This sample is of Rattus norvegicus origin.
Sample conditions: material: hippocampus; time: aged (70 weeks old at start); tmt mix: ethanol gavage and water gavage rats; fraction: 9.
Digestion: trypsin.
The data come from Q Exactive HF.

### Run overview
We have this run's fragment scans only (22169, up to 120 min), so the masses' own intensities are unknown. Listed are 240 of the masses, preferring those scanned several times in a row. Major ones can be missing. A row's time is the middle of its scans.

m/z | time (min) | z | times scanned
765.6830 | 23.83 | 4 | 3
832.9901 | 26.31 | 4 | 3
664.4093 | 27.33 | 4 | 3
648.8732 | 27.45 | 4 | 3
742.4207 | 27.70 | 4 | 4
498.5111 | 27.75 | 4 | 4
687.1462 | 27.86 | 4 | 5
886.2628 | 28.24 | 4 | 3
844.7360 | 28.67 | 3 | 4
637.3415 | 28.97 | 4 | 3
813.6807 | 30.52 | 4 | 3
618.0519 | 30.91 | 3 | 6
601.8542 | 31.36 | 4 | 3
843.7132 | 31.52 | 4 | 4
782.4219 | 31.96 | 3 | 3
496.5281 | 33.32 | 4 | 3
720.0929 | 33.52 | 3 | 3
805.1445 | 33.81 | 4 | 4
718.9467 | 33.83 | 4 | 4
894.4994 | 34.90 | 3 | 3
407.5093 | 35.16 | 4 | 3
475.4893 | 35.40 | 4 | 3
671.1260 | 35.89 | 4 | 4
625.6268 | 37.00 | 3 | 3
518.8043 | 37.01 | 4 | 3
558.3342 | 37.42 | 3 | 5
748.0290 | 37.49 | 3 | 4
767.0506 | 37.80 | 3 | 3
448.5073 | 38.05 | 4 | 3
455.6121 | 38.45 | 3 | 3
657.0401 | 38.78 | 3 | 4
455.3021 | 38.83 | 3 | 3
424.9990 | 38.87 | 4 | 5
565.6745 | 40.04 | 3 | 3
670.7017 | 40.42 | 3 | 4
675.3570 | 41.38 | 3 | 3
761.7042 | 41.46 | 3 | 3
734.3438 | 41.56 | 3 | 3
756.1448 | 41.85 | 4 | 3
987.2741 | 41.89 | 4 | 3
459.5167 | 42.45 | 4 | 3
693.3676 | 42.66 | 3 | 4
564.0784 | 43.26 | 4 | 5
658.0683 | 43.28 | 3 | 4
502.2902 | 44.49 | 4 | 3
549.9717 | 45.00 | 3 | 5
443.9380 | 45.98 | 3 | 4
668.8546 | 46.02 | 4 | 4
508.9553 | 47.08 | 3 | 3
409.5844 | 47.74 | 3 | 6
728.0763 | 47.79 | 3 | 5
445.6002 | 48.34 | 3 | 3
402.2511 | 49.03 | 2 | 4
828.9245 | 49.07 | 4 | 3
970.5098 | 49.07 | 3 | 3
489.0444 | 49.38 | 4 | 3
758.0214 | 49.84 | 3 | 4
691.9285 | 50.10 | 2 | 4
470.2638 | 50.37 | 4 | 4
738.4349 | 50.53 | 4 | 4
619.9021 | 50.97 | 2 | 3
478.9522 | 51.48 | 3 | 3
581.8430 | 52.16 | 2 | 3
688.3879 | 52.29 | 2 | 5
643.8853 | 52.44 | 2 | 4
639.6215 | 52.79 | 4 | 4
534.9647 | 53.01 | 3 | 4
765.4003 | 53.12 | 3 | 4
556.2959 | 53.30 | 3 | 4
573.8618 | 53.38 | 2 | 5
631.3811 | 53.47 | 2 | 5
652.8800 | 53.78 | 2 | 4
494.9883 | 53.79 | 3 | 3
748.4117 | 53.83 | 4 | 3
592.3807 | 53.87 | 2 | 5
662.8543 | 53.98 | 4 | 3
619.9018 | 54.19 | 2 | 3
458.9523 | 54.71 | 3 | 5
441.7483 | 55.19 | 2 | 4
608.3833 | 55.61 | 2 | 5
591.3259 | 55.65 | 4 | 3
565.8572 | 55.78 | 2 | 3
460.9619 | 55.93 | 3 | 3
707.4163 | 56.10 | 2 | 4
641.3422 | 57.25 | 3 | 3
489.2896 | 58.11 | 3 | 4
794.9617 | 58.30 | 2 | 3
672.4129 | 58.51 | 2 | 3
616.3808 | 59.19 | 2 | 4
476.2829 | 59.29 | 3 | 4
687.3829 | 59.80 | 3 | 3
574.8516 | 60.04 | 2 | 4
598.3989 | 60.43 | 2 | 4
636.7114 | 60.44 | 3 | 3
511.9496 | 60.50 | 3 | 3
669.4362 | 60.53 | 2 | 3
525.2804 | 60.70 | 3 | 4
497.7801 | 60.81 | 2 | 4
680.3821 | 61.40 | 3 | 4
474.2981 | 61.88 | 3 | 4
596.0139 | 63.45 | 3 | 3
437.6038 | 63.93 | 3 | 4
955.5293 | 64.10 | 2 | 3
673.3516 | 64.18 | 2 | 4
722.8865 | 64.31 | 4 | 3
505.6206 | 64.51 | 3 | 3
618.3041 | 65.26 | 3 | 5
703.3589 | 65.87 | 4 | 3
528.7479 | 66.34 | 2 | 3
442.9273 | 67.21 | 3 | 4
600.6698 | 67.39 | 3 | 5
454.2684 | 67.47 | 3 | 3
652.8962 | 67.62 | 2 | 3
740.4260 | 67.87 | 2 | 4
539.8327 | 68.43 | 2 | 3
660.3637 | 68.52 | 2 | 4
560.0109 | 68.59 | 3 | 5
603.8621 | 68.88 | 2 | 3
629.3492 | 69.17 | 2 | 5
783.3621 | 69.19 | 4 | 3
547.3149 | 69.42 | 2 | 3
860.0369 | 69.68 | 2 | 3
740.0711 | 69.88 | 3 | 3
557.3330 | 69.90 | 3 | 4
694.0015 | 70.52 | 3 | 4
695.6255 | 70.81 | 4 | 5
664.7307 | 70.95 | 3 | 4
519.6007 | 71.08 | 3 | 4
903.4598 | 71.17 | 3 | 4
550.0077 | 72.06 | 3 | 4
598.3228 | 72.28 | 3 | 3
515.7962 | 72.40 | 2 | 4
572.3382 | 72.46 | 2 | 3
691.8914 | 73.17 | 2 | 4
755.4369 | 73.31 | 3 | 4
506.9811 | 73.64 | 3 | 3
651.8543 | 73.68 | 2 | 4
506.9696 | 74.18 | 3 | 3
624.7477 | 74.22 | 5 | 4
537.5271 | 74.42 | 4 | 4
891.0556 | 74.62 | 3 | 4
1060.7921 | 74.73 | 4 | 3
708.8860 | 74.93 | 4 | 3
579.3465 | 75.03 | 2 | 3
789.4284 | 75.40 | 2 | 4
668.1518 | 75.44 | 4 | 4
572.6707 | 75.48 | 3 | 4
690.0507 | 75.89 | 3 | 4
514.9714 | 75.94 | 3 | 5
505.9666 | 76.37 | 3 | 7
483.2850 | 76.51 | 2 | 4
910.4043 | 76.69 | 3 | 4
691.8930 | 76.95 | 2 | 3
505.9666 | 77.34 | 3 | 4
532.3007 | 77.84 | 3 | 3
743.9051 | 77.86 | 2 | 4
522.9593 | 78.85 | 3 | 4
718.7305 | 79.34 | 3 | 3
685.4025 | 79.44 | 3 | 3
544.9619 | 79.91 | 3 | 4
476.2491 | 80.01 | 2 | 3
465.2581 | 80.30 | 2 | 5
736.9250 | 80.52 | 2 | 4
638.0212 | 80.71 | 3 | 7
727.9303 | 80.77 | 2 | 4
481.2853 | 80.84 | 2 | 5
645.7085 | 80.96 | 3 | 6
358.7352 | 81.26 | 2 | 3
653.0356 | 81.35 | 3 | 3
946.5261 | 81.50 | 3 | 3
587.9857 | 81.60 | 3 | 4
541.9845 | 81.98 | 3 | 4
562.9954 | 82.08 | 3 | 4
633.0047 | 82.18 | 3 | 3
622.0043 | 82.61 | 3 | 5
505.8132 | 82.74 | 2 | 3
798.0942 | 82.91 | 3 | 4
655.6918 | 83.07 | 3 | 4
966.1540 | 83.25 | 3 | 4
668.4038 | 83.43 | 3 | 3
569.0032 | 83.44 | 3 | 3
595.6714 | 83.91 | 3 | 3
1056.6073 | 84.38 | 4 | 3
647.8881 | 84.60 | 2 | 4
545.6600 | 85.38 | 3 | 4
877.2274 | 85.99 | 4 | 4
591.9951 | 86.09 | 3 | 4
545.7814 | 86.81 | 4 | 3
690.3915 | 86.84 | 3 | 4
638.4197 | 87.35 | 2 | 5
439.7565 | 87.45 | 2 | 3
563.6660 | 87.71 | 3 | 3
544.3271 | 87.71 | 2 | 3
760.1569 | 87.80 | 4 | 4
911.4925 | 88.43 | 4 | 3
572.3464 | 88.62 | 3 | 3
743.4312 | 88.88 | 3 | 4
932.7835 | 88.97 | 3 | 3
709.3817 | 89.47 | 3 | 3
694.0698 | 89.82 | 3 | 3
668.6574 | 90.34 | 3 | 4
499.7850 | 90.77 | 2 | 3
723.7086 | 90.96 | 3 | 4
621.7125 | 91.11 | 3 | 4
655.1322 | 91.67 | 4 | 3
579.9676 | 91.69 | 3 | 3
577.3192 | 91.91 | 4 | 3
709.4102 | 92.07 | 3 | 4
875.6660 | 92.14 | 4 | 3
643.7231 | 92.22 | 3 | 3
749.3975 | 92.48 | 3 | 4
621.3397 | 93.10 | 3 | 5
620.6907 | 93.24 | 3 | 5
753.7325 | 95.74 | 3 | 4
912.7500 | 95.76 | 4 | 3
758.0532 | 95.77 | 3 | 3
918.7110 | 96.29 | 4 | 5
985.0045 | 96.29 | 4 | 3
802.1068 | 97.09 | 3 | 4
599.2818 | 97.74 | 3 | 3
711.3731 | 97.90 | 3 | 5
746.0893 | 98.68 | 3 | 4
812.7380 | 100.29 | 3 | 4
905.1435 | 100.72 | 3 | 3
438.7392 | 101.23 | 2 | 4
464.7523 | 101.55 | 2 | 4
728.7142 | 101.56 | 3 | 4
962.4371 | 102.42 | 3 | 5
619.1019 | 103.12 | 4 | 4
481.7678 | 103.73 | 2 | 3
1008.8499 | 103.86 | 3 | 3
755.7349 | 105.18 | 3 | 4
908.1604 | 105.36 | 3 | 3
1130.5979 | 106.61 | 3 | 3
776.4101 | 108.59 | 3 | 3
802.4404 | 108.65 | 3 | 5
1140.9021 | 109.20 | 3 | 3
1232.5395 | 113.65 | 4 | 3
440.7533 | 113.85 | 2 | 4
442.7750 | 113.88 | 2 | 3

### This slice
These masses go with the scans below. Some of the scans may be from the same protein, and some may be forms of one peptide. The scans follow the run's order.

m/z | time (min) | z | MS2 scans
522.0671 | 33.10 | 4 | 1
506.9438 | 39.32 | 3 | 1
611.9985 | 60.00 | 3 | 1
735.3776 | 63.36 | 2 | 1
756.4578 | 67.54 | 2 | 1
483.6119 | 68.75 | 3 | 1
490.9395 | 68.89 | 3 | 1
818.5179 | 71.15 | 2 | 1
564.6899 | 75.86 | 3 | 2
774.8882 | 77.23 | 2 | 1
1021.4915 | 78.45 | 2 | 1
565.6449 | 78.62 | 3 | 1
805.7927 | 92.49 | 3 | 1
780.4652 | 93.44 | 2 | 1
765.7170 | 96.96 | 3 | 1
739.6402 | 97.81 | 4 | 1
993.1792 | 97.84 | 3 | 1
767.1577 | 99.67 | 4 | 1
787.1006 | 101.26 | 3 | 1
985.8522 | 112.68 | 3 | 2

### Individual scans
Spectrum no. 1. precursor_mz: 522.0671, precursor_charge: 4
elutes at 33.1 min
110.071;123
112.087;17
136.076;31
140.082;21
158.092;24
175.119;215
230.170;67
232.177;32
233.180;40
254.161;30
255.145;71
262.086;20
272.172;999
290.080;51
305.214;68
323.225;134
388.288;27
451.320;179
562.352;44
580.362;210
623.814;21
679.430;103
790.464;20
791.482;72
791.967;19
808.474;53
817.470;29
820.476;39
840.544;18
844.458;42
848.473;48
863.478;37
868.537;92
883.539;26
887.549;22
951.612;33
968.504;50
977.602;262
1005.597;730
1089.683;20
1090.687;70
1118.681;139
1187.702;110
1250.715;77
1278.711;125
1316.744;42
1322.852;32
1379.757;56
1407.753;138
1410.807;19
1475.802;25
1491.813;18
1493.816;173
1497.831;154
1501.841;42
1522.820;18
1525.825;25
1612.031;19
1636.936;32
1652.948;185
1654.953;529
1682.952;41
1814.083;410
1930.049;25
Peak annotations:
ion	m/z
y2	272.172
b8	1814.083
y1	175.119
y2-NH3	255.145
whole tag	305.214
b3	951.612
y2-H2O	254.161
y1-NH3	158.092
b6	1612.031
immonium R-NH3	112.087
Match: [TMTpro]-VK[TMTpro]DK[TMTpro]VESDPR
Confidence: probable, 90%
Lower-ranked matches: none
From: Transcription elongation regulator 1 (Tcerg1, A0ABK0LU61)

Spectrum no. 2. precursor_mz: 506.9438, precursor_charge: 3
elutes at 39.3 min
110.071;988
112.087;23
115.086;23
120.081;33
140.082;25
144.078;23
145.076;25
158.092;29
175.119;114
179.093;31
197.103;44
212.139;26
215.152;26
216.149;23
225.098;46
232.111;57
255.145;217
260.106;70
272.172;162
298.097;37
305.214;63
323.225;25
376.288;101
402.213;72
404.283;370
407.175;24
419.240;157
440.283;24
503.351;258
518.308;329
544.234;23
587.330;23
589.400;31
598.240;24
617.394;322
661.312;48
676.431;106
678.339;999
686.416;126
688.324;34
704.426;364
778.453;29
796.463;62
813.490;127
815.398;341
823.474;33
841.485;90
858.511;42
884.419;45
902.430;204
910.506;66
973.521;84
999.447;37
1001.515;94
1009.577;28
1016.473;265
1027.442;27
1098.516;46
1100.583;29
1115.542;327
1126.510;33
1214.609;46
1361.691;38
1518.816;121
Peak annotations:
ion	m/z
y5	678.339
immonium H	110.071
b1	404.283
b4	704.426
y6	815.398
y4	518.308
y9	1115.542
b3	617.394
y8	1016.473
b2	503.351
y2-NH3	255.145
y7	902.430
y2	272.172
y3	419.240
a5	813.490
b4-H2O	686.416
p	1518.816
y1	175.119
a4	676.431
a1	376.288
b6	1001.515
b5	841.485
a6	973.521
y3-NH3	402.213
internal C[Carbamidomethyl]V	260.106
whole tag	305.214
internal C[Carbamidomethyl]V-CO	232.111
y5-NH3	661.312
y9-NH3	1098.516
internal SH	225.098
y7-H2O	884.419
internal SH-CO	197.103
y8-NH3	999.447
internal HC[Carbamidomethyl]	298.097
b5-H2O	823.474
immonium F	120.081
a3	589.400
y1-NH3	158.092
b7	1100.583
internal C[Carbamidomethyl]VF	407.175
internal HC[Carbamidomethyl]VF	544.234
immonium R-NH3	112.087
Match: [TMTpro]-VVNSHC[Carbamidomethyl]VFPR
Confidence: confident, 99%
Lower-ranked matches: none
From: Ras/Rap GTPase-activating protein SynGAP (Syngap1, Q9QUH6)

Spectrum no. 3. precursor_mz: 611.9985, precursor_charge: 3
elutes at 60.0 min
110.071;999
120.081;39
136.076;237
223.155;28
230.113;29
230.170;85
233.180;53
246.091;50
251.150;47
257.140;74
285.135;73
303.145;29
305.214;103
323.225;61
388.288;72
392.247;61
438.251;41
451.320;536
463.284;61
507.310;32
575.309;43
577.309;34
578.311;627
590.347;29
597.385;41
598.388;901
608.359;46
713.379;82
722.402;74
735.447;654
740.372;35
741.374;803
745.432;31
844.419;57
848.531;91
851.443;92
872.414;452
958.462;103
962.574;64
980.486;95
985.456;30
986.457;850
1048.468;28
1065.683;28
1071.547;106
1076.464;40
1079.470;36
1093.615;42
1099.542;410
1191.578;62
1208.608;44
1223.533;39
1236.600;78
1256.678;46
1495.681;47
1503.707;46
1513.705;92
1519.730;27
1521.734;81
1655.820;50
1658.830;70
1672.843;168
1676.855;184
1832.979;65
Peak annotations:
ion	m/z
immonium H	110.071
y2	598.388
b6	986.457
b4	741.374
y3	735.447
b3	578.311
y1	451.320
b5	872.414
b7	1099.542
immonium Y	136.076
a7	1071.547
whole tag	305.214
a6	958.462
y4	848.531
a4	713.379
b8	1236.600
internal HF-CO	257.140
internal HF	285.135
y5	962.574
b2	463.284
b1	392.247
a5	844.419
internal MN	246.091
internal LH	251.150
y7	1256.678
a8	1208.608
y6	1093.615
immonium F	120.081
internal LH-CO	223.155
Match: [TMTpro]-SADYMNLHFK[TMTpro]
Confidence: confident, 99%
Lower-ranked matches: none
From: Protein unc-13 homolog A (Unc13a, Q62768) (or a close relative)

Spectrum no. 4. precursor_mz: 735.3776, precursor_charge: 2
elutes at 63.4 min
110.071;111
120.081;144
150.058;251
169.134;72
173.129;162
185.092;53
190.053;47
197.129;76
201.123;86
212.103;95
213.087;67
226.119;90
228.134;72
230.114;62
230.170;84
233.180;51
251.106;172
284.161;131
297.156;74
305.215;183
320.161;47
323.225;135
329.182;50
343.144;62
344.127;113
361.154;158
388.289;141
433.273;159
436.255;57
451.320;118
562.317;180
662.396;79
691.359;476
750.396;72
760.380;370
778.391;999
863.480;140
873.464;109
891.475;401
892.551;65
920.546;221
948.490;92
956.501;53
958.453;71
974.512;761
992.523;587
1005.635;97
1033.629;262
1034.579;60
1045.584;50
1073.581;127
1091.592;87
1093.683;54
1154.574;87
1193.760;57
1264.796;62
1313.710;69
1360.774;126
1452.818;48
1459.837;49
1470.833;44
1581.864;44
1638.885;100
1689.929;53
Peak annotations:
ion	m/z
b4	778.391
b6-H2O	974.512
b6	992.523
b3	691.359
b5	891.475
b4-H2O	760.380
y1	150.058
whole tag	305.215
b2	562.317
y2	251.106
internal SI-CO	173.129
b1	433.273
y3-H2O	361.154
a5	863.480
b7-H2O	1073.581
b5-H2O	873.464
internal QT-H2O	212.103
b7	1091.592
internal SI	201.123
a4	750.396
internal VQ	228.134
internal QT	230.114
internal TVQ	329.182
Match: [TMTpro]-QEESITVQTM
Confidence: confident, 99%
Lower-ranked matches: none
From: Secernin-1 (Scrn1, Q6AY84)

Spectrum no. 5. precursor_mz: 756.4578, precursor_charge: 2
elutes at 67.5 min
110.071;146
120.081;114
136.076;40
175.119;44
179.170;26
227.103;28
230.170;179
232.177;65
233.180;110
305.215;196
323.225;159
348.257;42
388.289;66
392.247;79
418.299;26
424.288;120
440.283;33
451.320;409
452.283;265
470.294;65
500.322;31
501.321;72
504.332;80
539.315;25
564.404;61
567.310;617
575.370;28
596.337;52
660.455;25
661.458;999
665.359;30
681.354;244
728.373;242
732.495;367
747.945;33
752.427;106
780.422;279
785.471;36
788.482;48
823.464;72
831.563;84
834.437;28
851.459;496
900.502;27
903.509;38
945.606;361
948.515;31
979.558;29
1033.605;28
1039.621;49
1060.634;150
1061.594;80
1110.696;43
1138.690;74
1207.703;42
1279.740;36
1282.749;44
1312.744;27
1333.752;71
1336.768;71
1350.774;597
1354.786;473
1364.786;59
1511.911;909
Peak annotations:
ion	m/z
y3	661.458
p	1511.911
b2	567.310
b5	851.459
y1	451.320
y4	732.495
y6	945.606
b4	780.422
b1	452.283
b3	681.354
whole tag	305.215
y7	1060.634
a1	424.288
immonium F	120.081
a4	752.427
y5	831.563
b7	1061.594
a5	823.464
y2	564.404
p-NH3^2	747.945
b6	948.515
b5-NH3	834.437
a7	1033.605
a2	539.315
Match: [TMTpro]-FN[Deamidated]NVAPLK[TMTpro]
Confidence: confident, 99%
Lower-ranked matches: none
From: Contactin-associated protein 1 (Cntnap1, P97846)

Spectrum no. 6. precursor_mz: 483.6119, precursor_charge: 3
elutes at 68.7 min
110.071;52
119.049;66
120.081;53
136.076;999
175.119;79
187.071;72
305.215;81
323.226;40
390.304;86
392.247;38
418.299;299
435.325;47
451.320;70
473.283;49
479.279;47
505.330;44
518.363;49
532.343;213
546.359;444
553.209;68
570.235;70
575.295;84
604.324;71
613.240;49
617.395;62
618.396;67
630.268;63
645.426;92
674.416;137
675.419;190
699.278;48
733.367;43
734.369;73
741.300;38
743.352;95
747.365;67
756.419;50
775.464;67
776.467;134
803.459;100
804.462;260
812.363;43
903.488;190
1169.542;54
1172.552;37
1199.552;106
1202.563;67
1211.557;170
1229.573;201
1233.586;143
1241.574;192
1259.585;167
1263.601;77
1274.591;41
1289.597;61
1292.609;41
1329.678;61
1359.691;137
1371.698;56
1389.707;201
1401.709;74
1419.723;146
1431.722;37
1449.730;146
Peak annotations:
ion	m/z
b1	418.299
b2	532.343
b3	645.426
a1	390.304
whole tag	305.215
y1	175.119
y5	604.324
y4	473.283
y6	733.367
Match: [TMTpro]-INIAEMAVQR
Confidence: probable, 90%
Lower-ranked matches: none
From: Contactin-associated protein 1 (Cntnap1, P97846)

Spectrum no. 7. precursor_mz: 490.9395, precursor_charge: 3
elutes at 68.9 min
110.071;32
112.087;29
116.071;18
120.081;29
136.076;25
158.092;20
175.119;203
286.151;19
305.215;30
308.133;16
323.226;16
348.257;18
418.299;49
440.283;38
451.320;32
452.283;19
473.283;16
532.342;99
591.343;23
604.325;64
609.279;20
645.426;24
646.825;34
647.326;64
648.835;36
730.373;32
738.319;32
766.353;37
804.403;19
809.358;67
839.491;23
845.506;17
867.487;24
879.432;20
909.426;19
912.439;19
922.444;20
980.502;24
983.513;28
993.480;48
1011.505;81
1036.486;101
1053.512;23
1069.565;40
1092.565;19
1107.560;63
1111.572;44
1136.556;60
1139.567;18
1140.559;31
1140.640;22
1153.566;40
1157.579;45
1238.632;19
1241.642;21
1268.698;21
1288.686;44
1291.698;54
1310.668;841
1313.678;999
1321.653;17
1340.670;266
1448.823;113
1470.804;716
Against scan 6, this peptide measures about 21.98 Da heavier. The peaks in common include that scan's b1, b2, b3, y1, y4 and y5.
Peak annotations:
ion	m/z
p	1470.804
y1	175.119
y9-NH3	1036.486
b2	532.342
y7-NH3	809.358
y5	604.325
b1	418.299
b7	1069.565
y6-NH3	738.319
whole tag	305.215
immonium R-NH3	112.087
b3	645.426
b5	867.487
y9	1053.512
a5	839.491
y8-NH3	922.444
y1-NH3	158.092
y2-NH3	286.151
y4	473.283
Match: [TMTpro]-INIAEMAVQR with a sodium ion in place of a proton (+21.982 Da); the site is not settled
Confidence: probable, 90%
Lower-ranked matches: none
From: Contactin-associated protein 1 (Cntnap1, P97846)

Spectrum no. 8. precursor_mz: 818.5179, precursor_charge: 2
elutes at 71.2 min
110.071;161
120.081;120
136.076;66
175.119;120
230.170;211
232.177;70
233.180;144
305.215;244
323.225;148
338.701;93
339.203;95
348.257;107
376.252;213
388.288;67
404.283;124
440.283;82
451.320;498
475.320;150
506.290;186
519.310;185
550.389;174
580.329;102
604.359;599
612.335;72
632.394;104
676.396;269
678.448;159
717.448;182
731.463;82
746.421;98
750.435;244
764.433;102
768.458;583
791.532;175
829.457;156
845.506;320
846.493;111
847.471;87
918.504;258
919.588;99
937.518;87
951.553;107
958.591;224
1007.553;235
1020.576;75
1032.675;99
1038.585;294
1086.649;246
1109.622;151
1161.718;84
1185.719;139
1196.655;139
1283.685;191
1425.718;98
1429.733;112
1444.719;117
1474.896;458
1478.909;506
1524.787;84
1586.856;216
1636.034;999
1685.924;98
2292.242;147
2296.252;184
Peak annotations:
ion	m/z
p	1636.034
b3	604.359
y1	451.320
b5	845.506
b7	1086.649
whole tag	305.215
b6	958.591
b1	376.252
b4	717.448
y4	791.532
y2	550.389
y3	678.448
b2	475.320
b8	1185.719
a1	348.257
y5	919.588
y6	1032.675
y7	1161.718
Match: [TMTpro]-AVELQLQVK[TMTpro]
Confidence: confident, 99%
Lower-ranked matches: none
From: RNA polymerase II-associated protein 3 (Rpap3, Q68FQ7)

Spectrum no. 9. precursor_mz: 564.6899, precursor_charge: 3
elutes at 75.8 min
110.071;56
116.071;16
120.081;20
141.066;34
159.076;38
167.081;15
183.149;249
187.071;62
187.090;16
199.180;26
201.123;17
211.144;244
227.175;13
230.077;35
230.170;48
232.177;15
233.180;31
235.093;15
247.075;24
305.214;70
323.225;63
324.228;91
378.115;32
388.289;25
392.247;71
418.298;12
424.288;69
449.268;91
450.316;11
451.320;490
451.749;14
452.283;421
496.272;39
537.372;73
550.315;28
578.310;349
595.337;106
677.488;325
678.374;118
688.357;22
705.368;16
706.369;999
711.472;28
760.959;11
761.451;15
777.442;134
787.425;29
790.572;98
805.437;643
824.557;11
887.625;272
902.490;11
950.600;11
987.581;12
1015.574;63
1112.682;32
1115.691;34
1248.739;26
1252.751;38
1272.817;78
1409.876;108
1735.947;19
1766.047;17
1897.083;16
Peak annotations:
ion	m/z
b4	706.369
b5	805.437
y1	451.320
b3	578.310
y3	677.488
y5	887.625
internal PL-CO	183.149
internal PL	211.144
a5	777.442
a4	678.374
y4	790.572
b2	449.268
internal PLL	324.228
b1	392.247
whole tag	305.214
b7	1015.574
internal GE	187.071
internal GE-CO	159.076
b5-H2O	787.425
a3	550.315
internal LL-CO	199.180
b4-H2O	688.357
internal LL	227.175
a7	987.581
b6	902.490
Match: [TMTpro]-SGEQVPLLLK[TMTpro]
Confidence: confident, 99%
Lower-ranked matches: none
From: Vacuolar protein sorting-associated protein 16 homolog (Vps16, A6HQ90)

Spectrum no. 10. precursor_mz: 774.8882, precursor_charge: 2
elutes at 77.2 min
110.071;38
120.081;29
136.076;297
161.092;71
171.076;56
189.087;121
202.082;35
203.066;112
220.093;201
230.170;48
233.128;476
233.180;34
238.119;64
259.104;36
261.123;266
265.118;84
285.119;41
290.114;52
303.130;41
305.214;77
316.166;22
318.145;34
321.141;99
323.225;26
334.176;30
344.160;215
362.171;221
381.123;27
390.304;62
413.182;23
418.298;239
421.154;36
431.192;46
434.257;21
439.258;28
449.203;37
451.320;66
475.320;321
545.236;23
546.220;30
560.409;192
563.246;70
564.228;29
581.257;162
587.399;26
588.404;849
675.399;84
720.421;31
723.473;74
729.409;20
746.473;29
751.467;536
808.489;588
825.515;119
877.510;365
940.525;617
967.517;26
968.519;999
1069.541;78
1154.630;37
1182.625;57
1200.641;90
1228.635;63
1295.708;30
Peak annotations:
ion	m/z
b6	968.519
b3	588.404
a6	940.525
b5	808.489
b4	751.467
internal PY-CO	233.128
b2	475.320
immonium Y	136.076
internal PY	261.123
b1	418.298
internal PYT	362.171
internal PYT-H2O	344.160
y2	220.093
a3	560.409
y5	581.257
internal TS	189.087
y2-NH3	203.066
y3	321.141
a8	1200.641
internal YT	265.118
whole tag	305.214
a4	723.473
internal TS-CO	161.092
y5-H2O	563.246
b8	1228.635
a1	390.304
internal TS-H2O	171.076
y3-H2O	303.130
internal PYTS	449.203
internal C[Carbamidomethyl]PY	421.154
y2-H2O	202.082
internal GIY	334.176
y5-NH3	564.228
internal YGC[Carbamidomethyl]	381.123
Match: [TMTpro]-LGIYGC[Carbamidomethyl]PYTSN
Confidence: confident, 99%
Lower-ranked matches: none
From: Contactin-associated protein 1 (Cntnap1, P97846)

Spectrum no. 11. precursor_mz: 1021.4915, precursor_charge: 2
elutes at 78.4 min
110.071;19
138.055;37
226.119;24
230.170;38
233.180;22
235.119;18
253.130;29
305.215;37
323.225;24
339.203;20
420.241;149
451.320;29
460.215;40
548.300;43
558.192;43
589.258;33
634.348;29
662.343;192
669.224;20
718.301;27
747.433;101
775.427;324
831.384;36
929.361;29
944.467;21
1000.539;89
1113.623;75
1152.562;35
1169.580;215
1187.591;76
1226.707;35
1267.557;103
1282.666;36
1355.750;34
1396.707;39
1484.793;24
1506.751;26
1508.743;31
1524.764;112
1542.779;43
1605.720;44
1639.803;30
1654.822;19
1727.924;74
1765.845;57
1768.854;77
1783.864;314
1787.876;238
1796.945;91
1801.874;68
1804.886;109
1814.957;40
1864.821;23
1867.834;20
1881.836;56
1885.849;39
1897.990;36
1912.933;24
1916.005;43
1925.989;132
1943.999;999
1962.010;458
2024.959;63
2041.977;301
Peak annotations:
ion	m/z
b4	775.427
p	2041.977
y10-H3PO4	1169.580
b3	662.343
b1	420.241
y13-H3PO4	1524.764
y10	1267.557
a4	747.433
b13-H3PO4	1796.945
b6	1000.539
b7	1113.623
b12	1727.924
y13-NH3	1605.720
y4	558.192
b2	548.300
y4-H3PO4	460.215
y12-H3PO4	1396.707
whole tag	305.215
y11-H3PO4	1282.666
y7-H3PO4	831.384
b8	1226.707
b9	1355.750
y5-H3PO4	589.258
a3	634.348
y7	929.361
y6-H3PO4	718.301
b10	1484.793
y8-H3PO4	944.467
internal LPQ	339.203
y5-H2O	669.224
Match: [TMTpro]-DQNLPQILEESRS[Phospho]E
Confidence: probable, 90%
Lower-ranked matches: [TMTpro]-DQNLPQILEES[Phospho]RSE [unlikely, 5%]
These differ only in where the modification sits.
From: Contactin-associated protein 1 (Cntnap1, P97846)

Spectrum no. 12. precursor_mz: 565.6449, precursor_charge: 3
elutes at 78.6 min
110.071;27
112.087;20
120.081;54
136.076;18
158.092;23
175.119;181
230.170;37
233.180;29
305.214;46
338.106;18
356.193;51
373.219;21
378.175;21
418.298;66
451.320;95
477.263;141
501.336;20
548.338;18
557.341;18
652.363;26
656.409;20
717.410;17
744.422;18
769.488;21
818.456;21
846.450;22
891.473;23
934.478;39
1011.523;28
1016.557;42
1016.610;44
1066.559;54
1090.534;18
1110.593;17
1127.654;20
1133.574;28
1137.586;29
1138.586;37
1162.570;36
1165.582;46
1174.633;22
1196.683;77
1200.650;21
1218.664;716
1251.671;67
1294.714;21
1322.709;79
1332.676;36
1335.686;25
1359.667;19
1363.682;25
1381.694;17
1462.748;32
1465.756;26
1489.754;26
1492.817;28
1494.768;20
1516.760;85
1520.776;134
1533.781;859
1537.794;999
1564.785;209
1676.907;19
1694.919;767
Peak annotations:
ion	m/z
p	1694.919
y1	175.119
b10	1322.709
y11	1196.683
b9	1251.671
y3-NH3	356.193
whole tag	305.214
b8	1138.586
y1-NH3	158.092
y7	769.488
a10	1294.714
y3	373.219
y6	656.409
immonium R-NH3	112.087
y5	557.341
a8	1110.593
Match: [TMTpro]-GDGPIC[Carbamidomethyl]LVLAPTR with a sodium ion in place of a proton (+21.982 Da) (unlocalised)
Confidence: possible, 40%
Lower-ranked matches: none
From: Probable ATP-dependent RNA helicase DDX5 (Ddx5, A0A8I6G4Y3), if the peptide is right

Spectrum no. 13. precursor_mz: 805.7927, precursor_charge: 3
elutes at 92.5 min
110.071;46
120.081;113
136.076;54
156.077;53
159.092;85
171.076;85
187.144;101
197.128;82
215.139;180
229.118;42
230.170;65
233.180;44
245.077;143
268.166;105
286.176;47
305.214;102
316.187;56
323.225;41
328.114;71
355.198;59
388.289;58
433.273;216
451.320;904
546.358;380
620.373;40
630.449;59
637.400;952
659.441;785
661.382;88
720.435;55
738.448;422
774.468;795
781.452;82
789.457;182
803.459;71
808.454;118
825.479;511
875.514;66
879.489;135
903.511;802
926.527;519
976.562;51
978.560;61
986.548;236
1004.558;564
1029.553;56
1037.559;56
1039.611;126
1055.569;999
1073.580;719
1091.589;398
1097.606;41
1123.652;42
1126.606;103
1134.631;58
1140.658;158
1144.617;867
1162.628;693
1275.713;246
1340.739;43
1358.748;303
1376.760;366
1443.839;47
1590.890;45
Peak annotations:
ion	m/z
y2	637.400
y1	451.320
b8-H2O	1144.617
b5	903.511
b4	774.468
b3	659.441
b7-H2O	1073.580
b8	1162.628
b6	1004.558
y5	926.527
y4	825.479
y3	738.448
b7	1091.589
b2	546.358
b10	1376.760
b10-H2O	1358.748
b9	1275.713
b6-H2O	986.548
b1	433.273
internal IT	215.139
y7	1140.658
internal DE	245.077
y6	1039.611
y4-NH3	808.454
internal AIT-H2O	268.166
whole tag	305.214
internal IT-CO	187.144
immonium W	159.092
internal IT-H2O	197.128
a5	875.514
a8	1134.631
internal TLT	316.187
y3-H2O	720.435
a6	976.562
internal AIT	286.176
b12	1590.890
internal LD	229.118
y2-NH3	620.373
Match: [TMTpro]-QLLDETSAITLTSTWK[TMTpro]
Confidence: confident, 99%
Lower-ranked matches: none
From: Transcription elongation regulator 1 (Tcerg1, A0ABK0LU61)

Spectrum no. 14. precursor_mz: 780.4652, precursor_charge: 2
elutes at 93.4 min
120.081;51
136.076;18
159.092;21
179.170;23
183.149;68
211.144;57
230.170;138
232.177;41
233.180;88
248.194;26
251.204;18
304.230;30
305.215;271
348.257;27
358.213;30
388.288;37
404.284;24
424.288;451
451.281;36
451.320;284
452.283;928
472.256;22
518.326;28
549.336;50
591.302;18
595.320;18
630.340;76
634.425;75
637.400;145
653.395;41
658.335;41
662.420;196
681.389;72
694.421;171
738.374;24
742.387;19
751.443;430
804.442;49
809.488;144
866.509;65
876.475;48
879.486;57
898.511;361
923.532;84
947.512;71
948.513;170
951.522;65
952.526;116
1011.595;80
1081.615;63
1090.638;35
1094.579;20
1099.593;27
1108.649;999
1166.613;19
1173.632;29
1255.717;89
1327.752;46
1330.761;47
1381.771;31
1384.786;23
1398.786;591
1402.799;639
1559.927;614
Peak annotations:
ion	m/z
y7	1108.649
b1	452.283
p	1559.927
a1	424.288
y4	751.443
y5	898.511
y1	451.320
whole tag	305.215
b3	662.420
y3	694.421
y2	637.400
b4	809.488
b6	923.532
y6	1011.595
a3	634.425
internal PL-CO	183.149
b5	866.509
internal PL	211.144
immonium F	120.081
b2	549.336
internal PLFGGW	658.335
internal PLF	358.213
internal PLFGG	472.256
immonium W	159.092
Match: [TMTpro]-FPLFGGWK[TMTpro]
Confidence: confident, 99%
Lower-ranked matches: none
From: Dolichyl-diphosphooligosaccharide--protein glycosyltransferase subunit 1 (Rpn1, Q6P7A7)

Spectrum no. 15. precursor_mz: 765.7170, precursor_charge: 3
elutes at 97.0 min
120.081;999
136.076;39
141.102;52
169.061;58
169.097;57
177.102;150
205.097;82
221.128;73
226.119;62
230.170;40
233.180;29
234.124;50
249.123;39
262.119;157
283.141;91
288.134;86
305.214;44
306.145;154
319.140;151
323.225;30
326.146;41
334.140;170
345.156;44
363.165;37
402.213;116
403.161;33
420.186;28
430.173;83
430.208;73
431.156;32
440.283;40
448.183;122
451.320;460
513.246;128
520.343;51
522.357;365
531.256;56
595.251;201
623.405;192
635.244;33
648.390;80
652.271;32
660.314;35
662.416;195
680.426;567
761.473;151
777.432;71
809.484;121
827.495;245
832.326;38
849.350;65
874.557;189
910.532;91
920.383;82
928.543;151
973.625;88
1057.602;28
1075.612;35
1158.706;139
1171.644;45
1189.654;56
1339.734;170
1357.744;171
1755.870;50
Peak annotations:
ion	m/z
immonium F	120.081
y4	680.426
y1	451.320
y2	522.357
y5	827.495
b5	595.251
y4-H2O	662.416
y3	623.405
y11	1357.744
b3	334.140
y11-H2O	1339.734
internal FN	262.119
a3	306.145
internal GFN	319.140
y6	928.543
internal GF-CO	177.102
b4	448.183
y5-H2O	809.484
internal PAGG	283.141
y6-H2O	910.532
b4-H2O	430.173
b10-H2O	920.383
internal GF	205.097
internal FT-CO	221.128
internal PAGGF	430.208
b9-H2O	849.350
internal GAP	226.119
b2-H2O	169.061
internal AP	169.097
y9	1189.654
internal PAGGFT	531.256
internal AP-CO	141.102
internal FN-CO	234.124
y9-H2O	1171.644
whole tag	305.214
internal FT	249.123
internal FGGT	363.165
y7	1075.612
b6-NH3	635.244
b4-NH3	431.156
b6	652.271
a4	420.186
y7-H2O	1057.602
Match: [Acetyl]-SGFNFGGTGAPAGGFTFGTAK[TMTpro]
Confidence: confident, 99%
Lower-ranked matches: none
From: Nuclear pore glycoprotein p62 (Nup62, P17955)

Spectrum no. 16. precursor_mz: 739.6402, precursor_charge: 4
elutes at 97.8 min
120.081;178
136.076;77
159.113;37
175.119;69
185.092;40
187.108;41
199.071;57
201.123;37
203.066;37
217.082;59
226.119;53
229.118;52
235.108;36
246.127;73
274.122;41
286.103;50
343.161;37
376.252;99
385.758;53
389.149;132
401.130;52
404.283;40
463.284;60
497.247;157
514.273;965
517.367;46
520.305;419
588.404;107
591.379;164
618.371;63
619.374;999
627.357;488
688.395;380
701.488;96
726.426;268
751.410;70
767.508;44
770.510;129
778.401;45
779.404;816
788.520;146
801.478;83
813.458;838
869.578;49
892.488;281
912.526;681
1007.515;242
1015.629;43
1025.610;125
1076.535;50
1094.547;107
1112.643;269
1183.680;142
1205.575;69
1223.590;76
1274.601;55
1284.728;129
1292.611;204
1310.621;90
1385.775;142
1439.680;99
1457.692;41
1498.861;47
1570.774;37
Peak annotations:
ion	m/z
b4	619.374
y4	514.273
y7	813.458
b5	779.404
y8	912.526
y5	627.357
b3	520.305
b6	892.488
y10	1112.643
y6	726.426
b7	1007.515
b10-H2O	1292.611
immonium F	120.081
a4	591.379
y4-NH3	497.247
y11	1183.680
y13	1385.775
internal C[Carbamidomethyl]ID	389.149
y12	1284.728
y9	1025.610
b8	1094.547
b1	376.252
b11-H2O	1439.680
b10	1310.621
b9	1223.590
internal C[Carbamidomethyl]I-CO	246.127
a5	751.410
b9-H2O	1205.575
y1	175.119
b2	463.284
internal SE	217.082
internal SE-H2O	199.071
internal PQ	226.119
internal ID	229.118
b8-H2O	1076.535
y14	1498.861
b11	1457.692
internal C[Carbamidomethyl]I	274.122
internal VS	187.108
internal VS-CO	159.113
b12	1570.774
internal DS	203.066
internal SI	201.123
internal SF	235.108
Match: [TMTpro]-ASGVC[Carbamidomethyl]IDSESFLTTASIVSVLPQNR
Confidence: confident, 99%
Lower-ranked matches: none
From: Secernin-1 (Scrn1, Q6AY84)

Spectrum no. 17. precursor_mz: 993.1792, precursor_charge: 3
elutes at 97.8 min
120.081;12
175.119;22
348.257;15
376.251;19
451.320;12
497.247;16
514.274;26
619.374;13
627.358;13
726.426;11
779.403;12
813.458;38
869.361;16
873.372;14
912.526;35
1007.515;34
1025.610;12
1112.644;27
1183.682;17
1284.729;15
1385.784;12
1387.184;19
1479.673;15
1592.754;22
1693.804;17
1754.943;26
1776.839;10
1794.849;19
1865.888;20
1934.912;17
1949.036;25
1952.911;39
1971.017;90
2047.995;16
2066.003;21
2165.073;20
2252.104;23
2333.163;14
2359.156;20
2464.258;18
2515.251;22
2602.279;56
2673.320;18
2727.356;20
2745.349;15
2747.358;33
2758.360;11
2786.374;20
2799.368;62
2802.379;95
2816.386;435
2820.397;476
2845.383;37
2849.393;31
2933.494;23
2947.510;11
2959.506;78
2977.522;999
Compared with scan 16, the neutral mass is about 21.98 Da heavier. The peaks in common include scan 16's y6, y7, y8, y9, y10, y11, y12 and y13. Shifted by that mass: that scan's b11 to 1479.673, b12 to 1592.754.
Peak annotations:
ion	m/z
p	2977.522
y18	1971.017
y24	2602.279
b16	1952.911
y7	813.458
y8	912.526
b7	1007.515
y10	1112.644
y4	514.274
b19	2252.104
y23	2515.251
b12	1592.754
y1	175.119
b17	2066.003
b24-NH3	2786.374
b18	2165.073
y21	2359.156
b15	1865.888
b14	1794.849
b1	376.251
b21	2464.258
y11	1183.682
b13	1693.804
b16-H2O	1934.912
b17-H2O	2047.995
y4-NH3	497.247
b11	1479.673
a1	348.257
y12	1284.729
b20-H2O	2333.163
y5	627.358
b4	619.374
y13	1385.784
y9	1025.610
b5	779.403
immonium F	120.081
y6	726.426
b14-H2O	1776.839
Match: [TMTpro]-ASGVC[Carbamidomethyl]IDSESFLTTASIVSVLPQNR with a sodium ion in place of a proton (+21.982 Da) (unlocalised)
Confidence: probable, 90%
Lower-ranked matches: none
From: Secernin-1 (Scrn1, Q6AY84)

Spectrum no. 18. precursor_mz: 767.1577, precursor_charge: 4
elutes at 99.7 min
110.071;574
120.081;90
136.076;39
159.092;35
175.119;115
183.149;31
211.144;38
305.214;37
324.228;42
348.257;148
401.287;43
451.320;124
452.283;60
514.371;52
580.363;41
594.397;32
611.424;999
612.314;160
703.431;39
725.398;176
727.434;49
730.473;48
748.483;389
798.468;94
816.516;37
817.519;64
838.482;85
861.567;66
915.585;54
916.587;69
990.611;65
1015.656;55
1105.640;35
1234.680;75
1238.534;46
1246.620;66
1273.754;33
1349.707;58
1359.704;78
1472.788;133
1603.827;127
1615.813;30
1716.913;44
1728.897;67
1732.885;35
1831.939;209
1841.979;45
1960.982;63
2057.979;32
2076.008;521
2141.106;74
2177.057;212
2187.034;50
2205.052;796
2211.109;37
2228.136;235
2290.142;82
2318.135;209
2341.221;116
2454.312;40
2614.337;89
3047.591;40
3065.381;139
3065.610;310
Peak annotations: no assignments
Match: not identified

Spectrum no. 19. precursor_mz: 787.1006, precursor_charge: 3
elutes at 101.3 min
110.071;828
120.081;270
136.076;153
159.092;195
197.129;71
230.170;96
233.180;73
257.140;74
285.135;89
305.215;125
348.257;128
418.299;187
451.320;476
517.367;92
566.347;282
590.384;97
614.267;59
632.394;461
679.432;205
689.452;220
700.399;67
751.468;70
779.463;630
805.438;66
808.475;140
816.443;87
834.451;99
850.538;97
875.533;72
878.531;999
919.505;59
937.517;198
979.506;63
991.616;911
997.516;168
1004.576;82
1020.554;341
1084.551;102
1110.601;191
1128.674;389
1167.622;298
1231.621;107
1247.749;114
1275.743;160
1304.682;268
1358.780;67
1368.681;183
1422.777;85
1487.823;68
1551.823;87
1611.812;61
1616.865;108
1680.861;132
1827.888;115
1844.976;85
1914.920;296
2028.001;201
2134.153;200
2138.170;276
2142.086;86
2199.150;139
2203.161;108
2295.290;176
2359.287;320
Peak annotations:
ion	m/z
b5	878.531
b6	991.616
immonium H	110.071
b4	779.463
y1	451.320
b3	632.394
b7	1128.674
y6-CH4SO	1020.554
p	2359.287
y7-CH4SO	1167.622
y2	566.347
immonium F	120.081
y8-CH4SO	1304.682
y3	679.432
y5	937.517
b1	418.299
y8	1368.681
b8	1275.743
y4	808.475
b11	1680.861
whole tag	305.215
a8	1247.749
b11-CH4SO	1616.865
y7	1231.621
y6	1084.551
a5	850.538
b2	517.367
internal HF	285.135
b10	1551.823
b9	1422.777
b13-CH4SO	1844.976
internal HF-CO	257.140
a4	751.468
b10-CH4SO	1487.823
b9-CH4SO	1358.780
y5-H2O	919.505
Match: [TMTpro]-LVDFVIHFM[Oxidation]EEIDK[TMTpro]
Confidence: confident, 99%
Lower-ranked matches: none
From: Actin related protein 2/3 complex, subunit 4 (Arpc4, A0ABZ3NNN1)

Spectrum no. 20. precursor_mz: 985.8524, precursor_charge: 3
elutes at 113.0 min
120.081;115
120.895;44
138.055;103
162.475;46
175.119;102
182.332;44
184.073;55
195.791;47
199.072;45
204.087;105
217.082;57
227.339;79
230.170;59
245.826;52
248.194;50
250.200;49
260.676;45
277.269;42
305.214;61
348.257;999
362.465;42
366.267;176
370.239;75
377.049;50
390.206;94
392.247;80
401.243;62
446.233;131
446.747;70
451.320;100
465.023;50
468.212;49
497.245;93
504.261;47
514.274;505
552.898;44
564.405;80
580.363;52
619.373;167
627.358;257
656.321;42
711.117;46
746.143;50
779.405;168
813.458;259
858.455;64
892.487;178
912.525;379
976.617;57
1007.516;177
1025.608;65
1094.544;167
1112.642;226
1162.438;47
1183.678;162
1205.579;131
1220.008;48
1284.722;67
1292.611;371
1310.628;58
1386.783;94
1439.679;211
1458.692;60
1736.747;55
The same neutral mass as scan 16, at another charge, but 15 min later. The peaks in common include scan 16's y4, y5, y7, y8, y9, y10, y11 and y12.
Peak annotations:
ion	m/z
a1	348.257
y4	514.274
y8	912.525
b10-H2O	1292.611
y7	813.458
y5	627.358
y10	1112.642
b11-H2O	1439.679
b6	892.487
b7	1007.516
b5	779.405
b4	619.373
b8	1094.544
y11	1183.678
b9-H2O	1205.579
immonium F	120.081
y1	175.119
y4-NH3	497.245
y12	1284.722
y9	1025.608
whole tag	305.214
b10	1310.628
internal SE	217.082
internal SE-H2O	199.072
Match: [TMTpro]-ASGVC[Carbamidomethyl]IDSESFLTTASIVSVLPQNR
Confidence: confident, 99%
Lower-ranked matches: none
From: Secernin-1 (Scrn1, Q6AY84)

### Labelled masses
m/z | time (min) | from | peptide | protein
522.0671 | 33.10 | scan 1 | [TMTpro]-VK[TMTpro]DK[TMTpro]VESDPR | Tcerg1
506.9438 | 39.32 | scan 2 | [TMTpro]-VVNSHC[Carbamidomethyl]VFPR | Syngap1
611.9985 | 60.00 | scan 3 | [TMTpro]-SADYMNLHFK[TMTpro] | Unc13a (or a close relative)
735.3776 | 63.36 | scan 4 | [TMTpro]-QEESITVQTM | Scrn1
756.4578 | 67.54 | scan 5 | [TMTpro]-FN[Deamidated]NVAPLK[TMTpro] | Cntnap1
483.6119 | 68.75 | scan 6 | [TMTpro]-INIAEMAVQR | Cntnap1
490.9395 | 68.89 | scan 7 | [TMTpro]-INIAEMAVQR plus a sodium ion in place of a proton (+21.982 Da), site not determined | Cntnap1
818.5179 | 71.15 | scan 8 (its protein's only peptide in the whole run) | [TMTpro]-AVELQLQVK[TMTpro] | Rpap3 (rests on one peptide)
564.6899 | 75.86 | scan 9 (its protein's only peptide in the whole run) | [TMTpro]-SGEQVPLLLK[TMTpro] | Vps16 (rests on one peptide)
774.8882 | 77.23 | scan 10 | [TMTpro]-LGIYGC[Carbamidomethyl]PYTSN | Cntnap1
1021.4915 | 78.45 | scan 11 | [TMTpro]-DQNLPQILEESRS[Phospho]E (site uncertain) | Cntnap1
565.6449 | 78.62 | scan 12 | [TMTpro]-GDGPIC[Carbamidomethyl]LVLAPTR and a sodium ion in place of a proton (+21.982 Da), position not fixed by the fragments (only a guess) | Ddx5, if the peptide is right
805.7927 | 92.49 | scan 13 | [TMTpro]-QLLDETSAITLTSTWK[TMTpro] | Tcerg1
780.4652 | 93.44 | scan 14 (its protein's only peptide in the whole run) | [TMTpro]-FPLFGGWK[TMTpro] | Rpn1 (rests on one peptide)
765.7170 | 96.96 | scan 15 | [Acetyl]-SGFNFGGTGAPAGGFTFGTAK[TMTpro] | Nup62
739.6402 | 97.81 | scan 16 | [TMTpro]-ASGVC[Carbamidomethyl]IDSESFLTTASIVSVLPQNR | Scrn1
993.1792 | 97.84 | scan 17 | [TMTpro]-ASGVC[Carbamidomethyl]IDSESFLTTASIVSVLPQNR, carrying a sodium ion in place of a proton (+21.982 Da) at an undetermined site | Scrn1
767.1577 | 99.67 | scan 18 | unlabelled | -
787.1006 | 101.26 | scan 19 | [TMTpro]-LVDFVIHFM[Oxidation]EEIDK[TMTpro] | Arpc4
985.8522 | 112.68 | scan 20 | [TMTpro]-ASGVC[Carbamidomethyl]IDSESFLTTASIVSVLPQNR | Scrn1

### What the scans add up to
- Scans 1 and 13: 2 peptides of Transcription elongation regulator 1 (Tcerg1, A0ABK0LU61). These scans cover residues 828-837 and 974-989 of its 1109 residues.
- Scans 4, 16, 17 and 20: 2 peptides of Secernin-1 (Scrn1, Q6AY84). These scans cover residues 245-254 and 262-286 of its 414 residues.
- Scans 5, 6, 7, 10 and 11: 4 peptides of Contactin-associated protein 1 (Cntnap1, P97846). These scans cover residues 164-174, 333-342, 1216-1223 and 1368-1381 of its 1381 residues.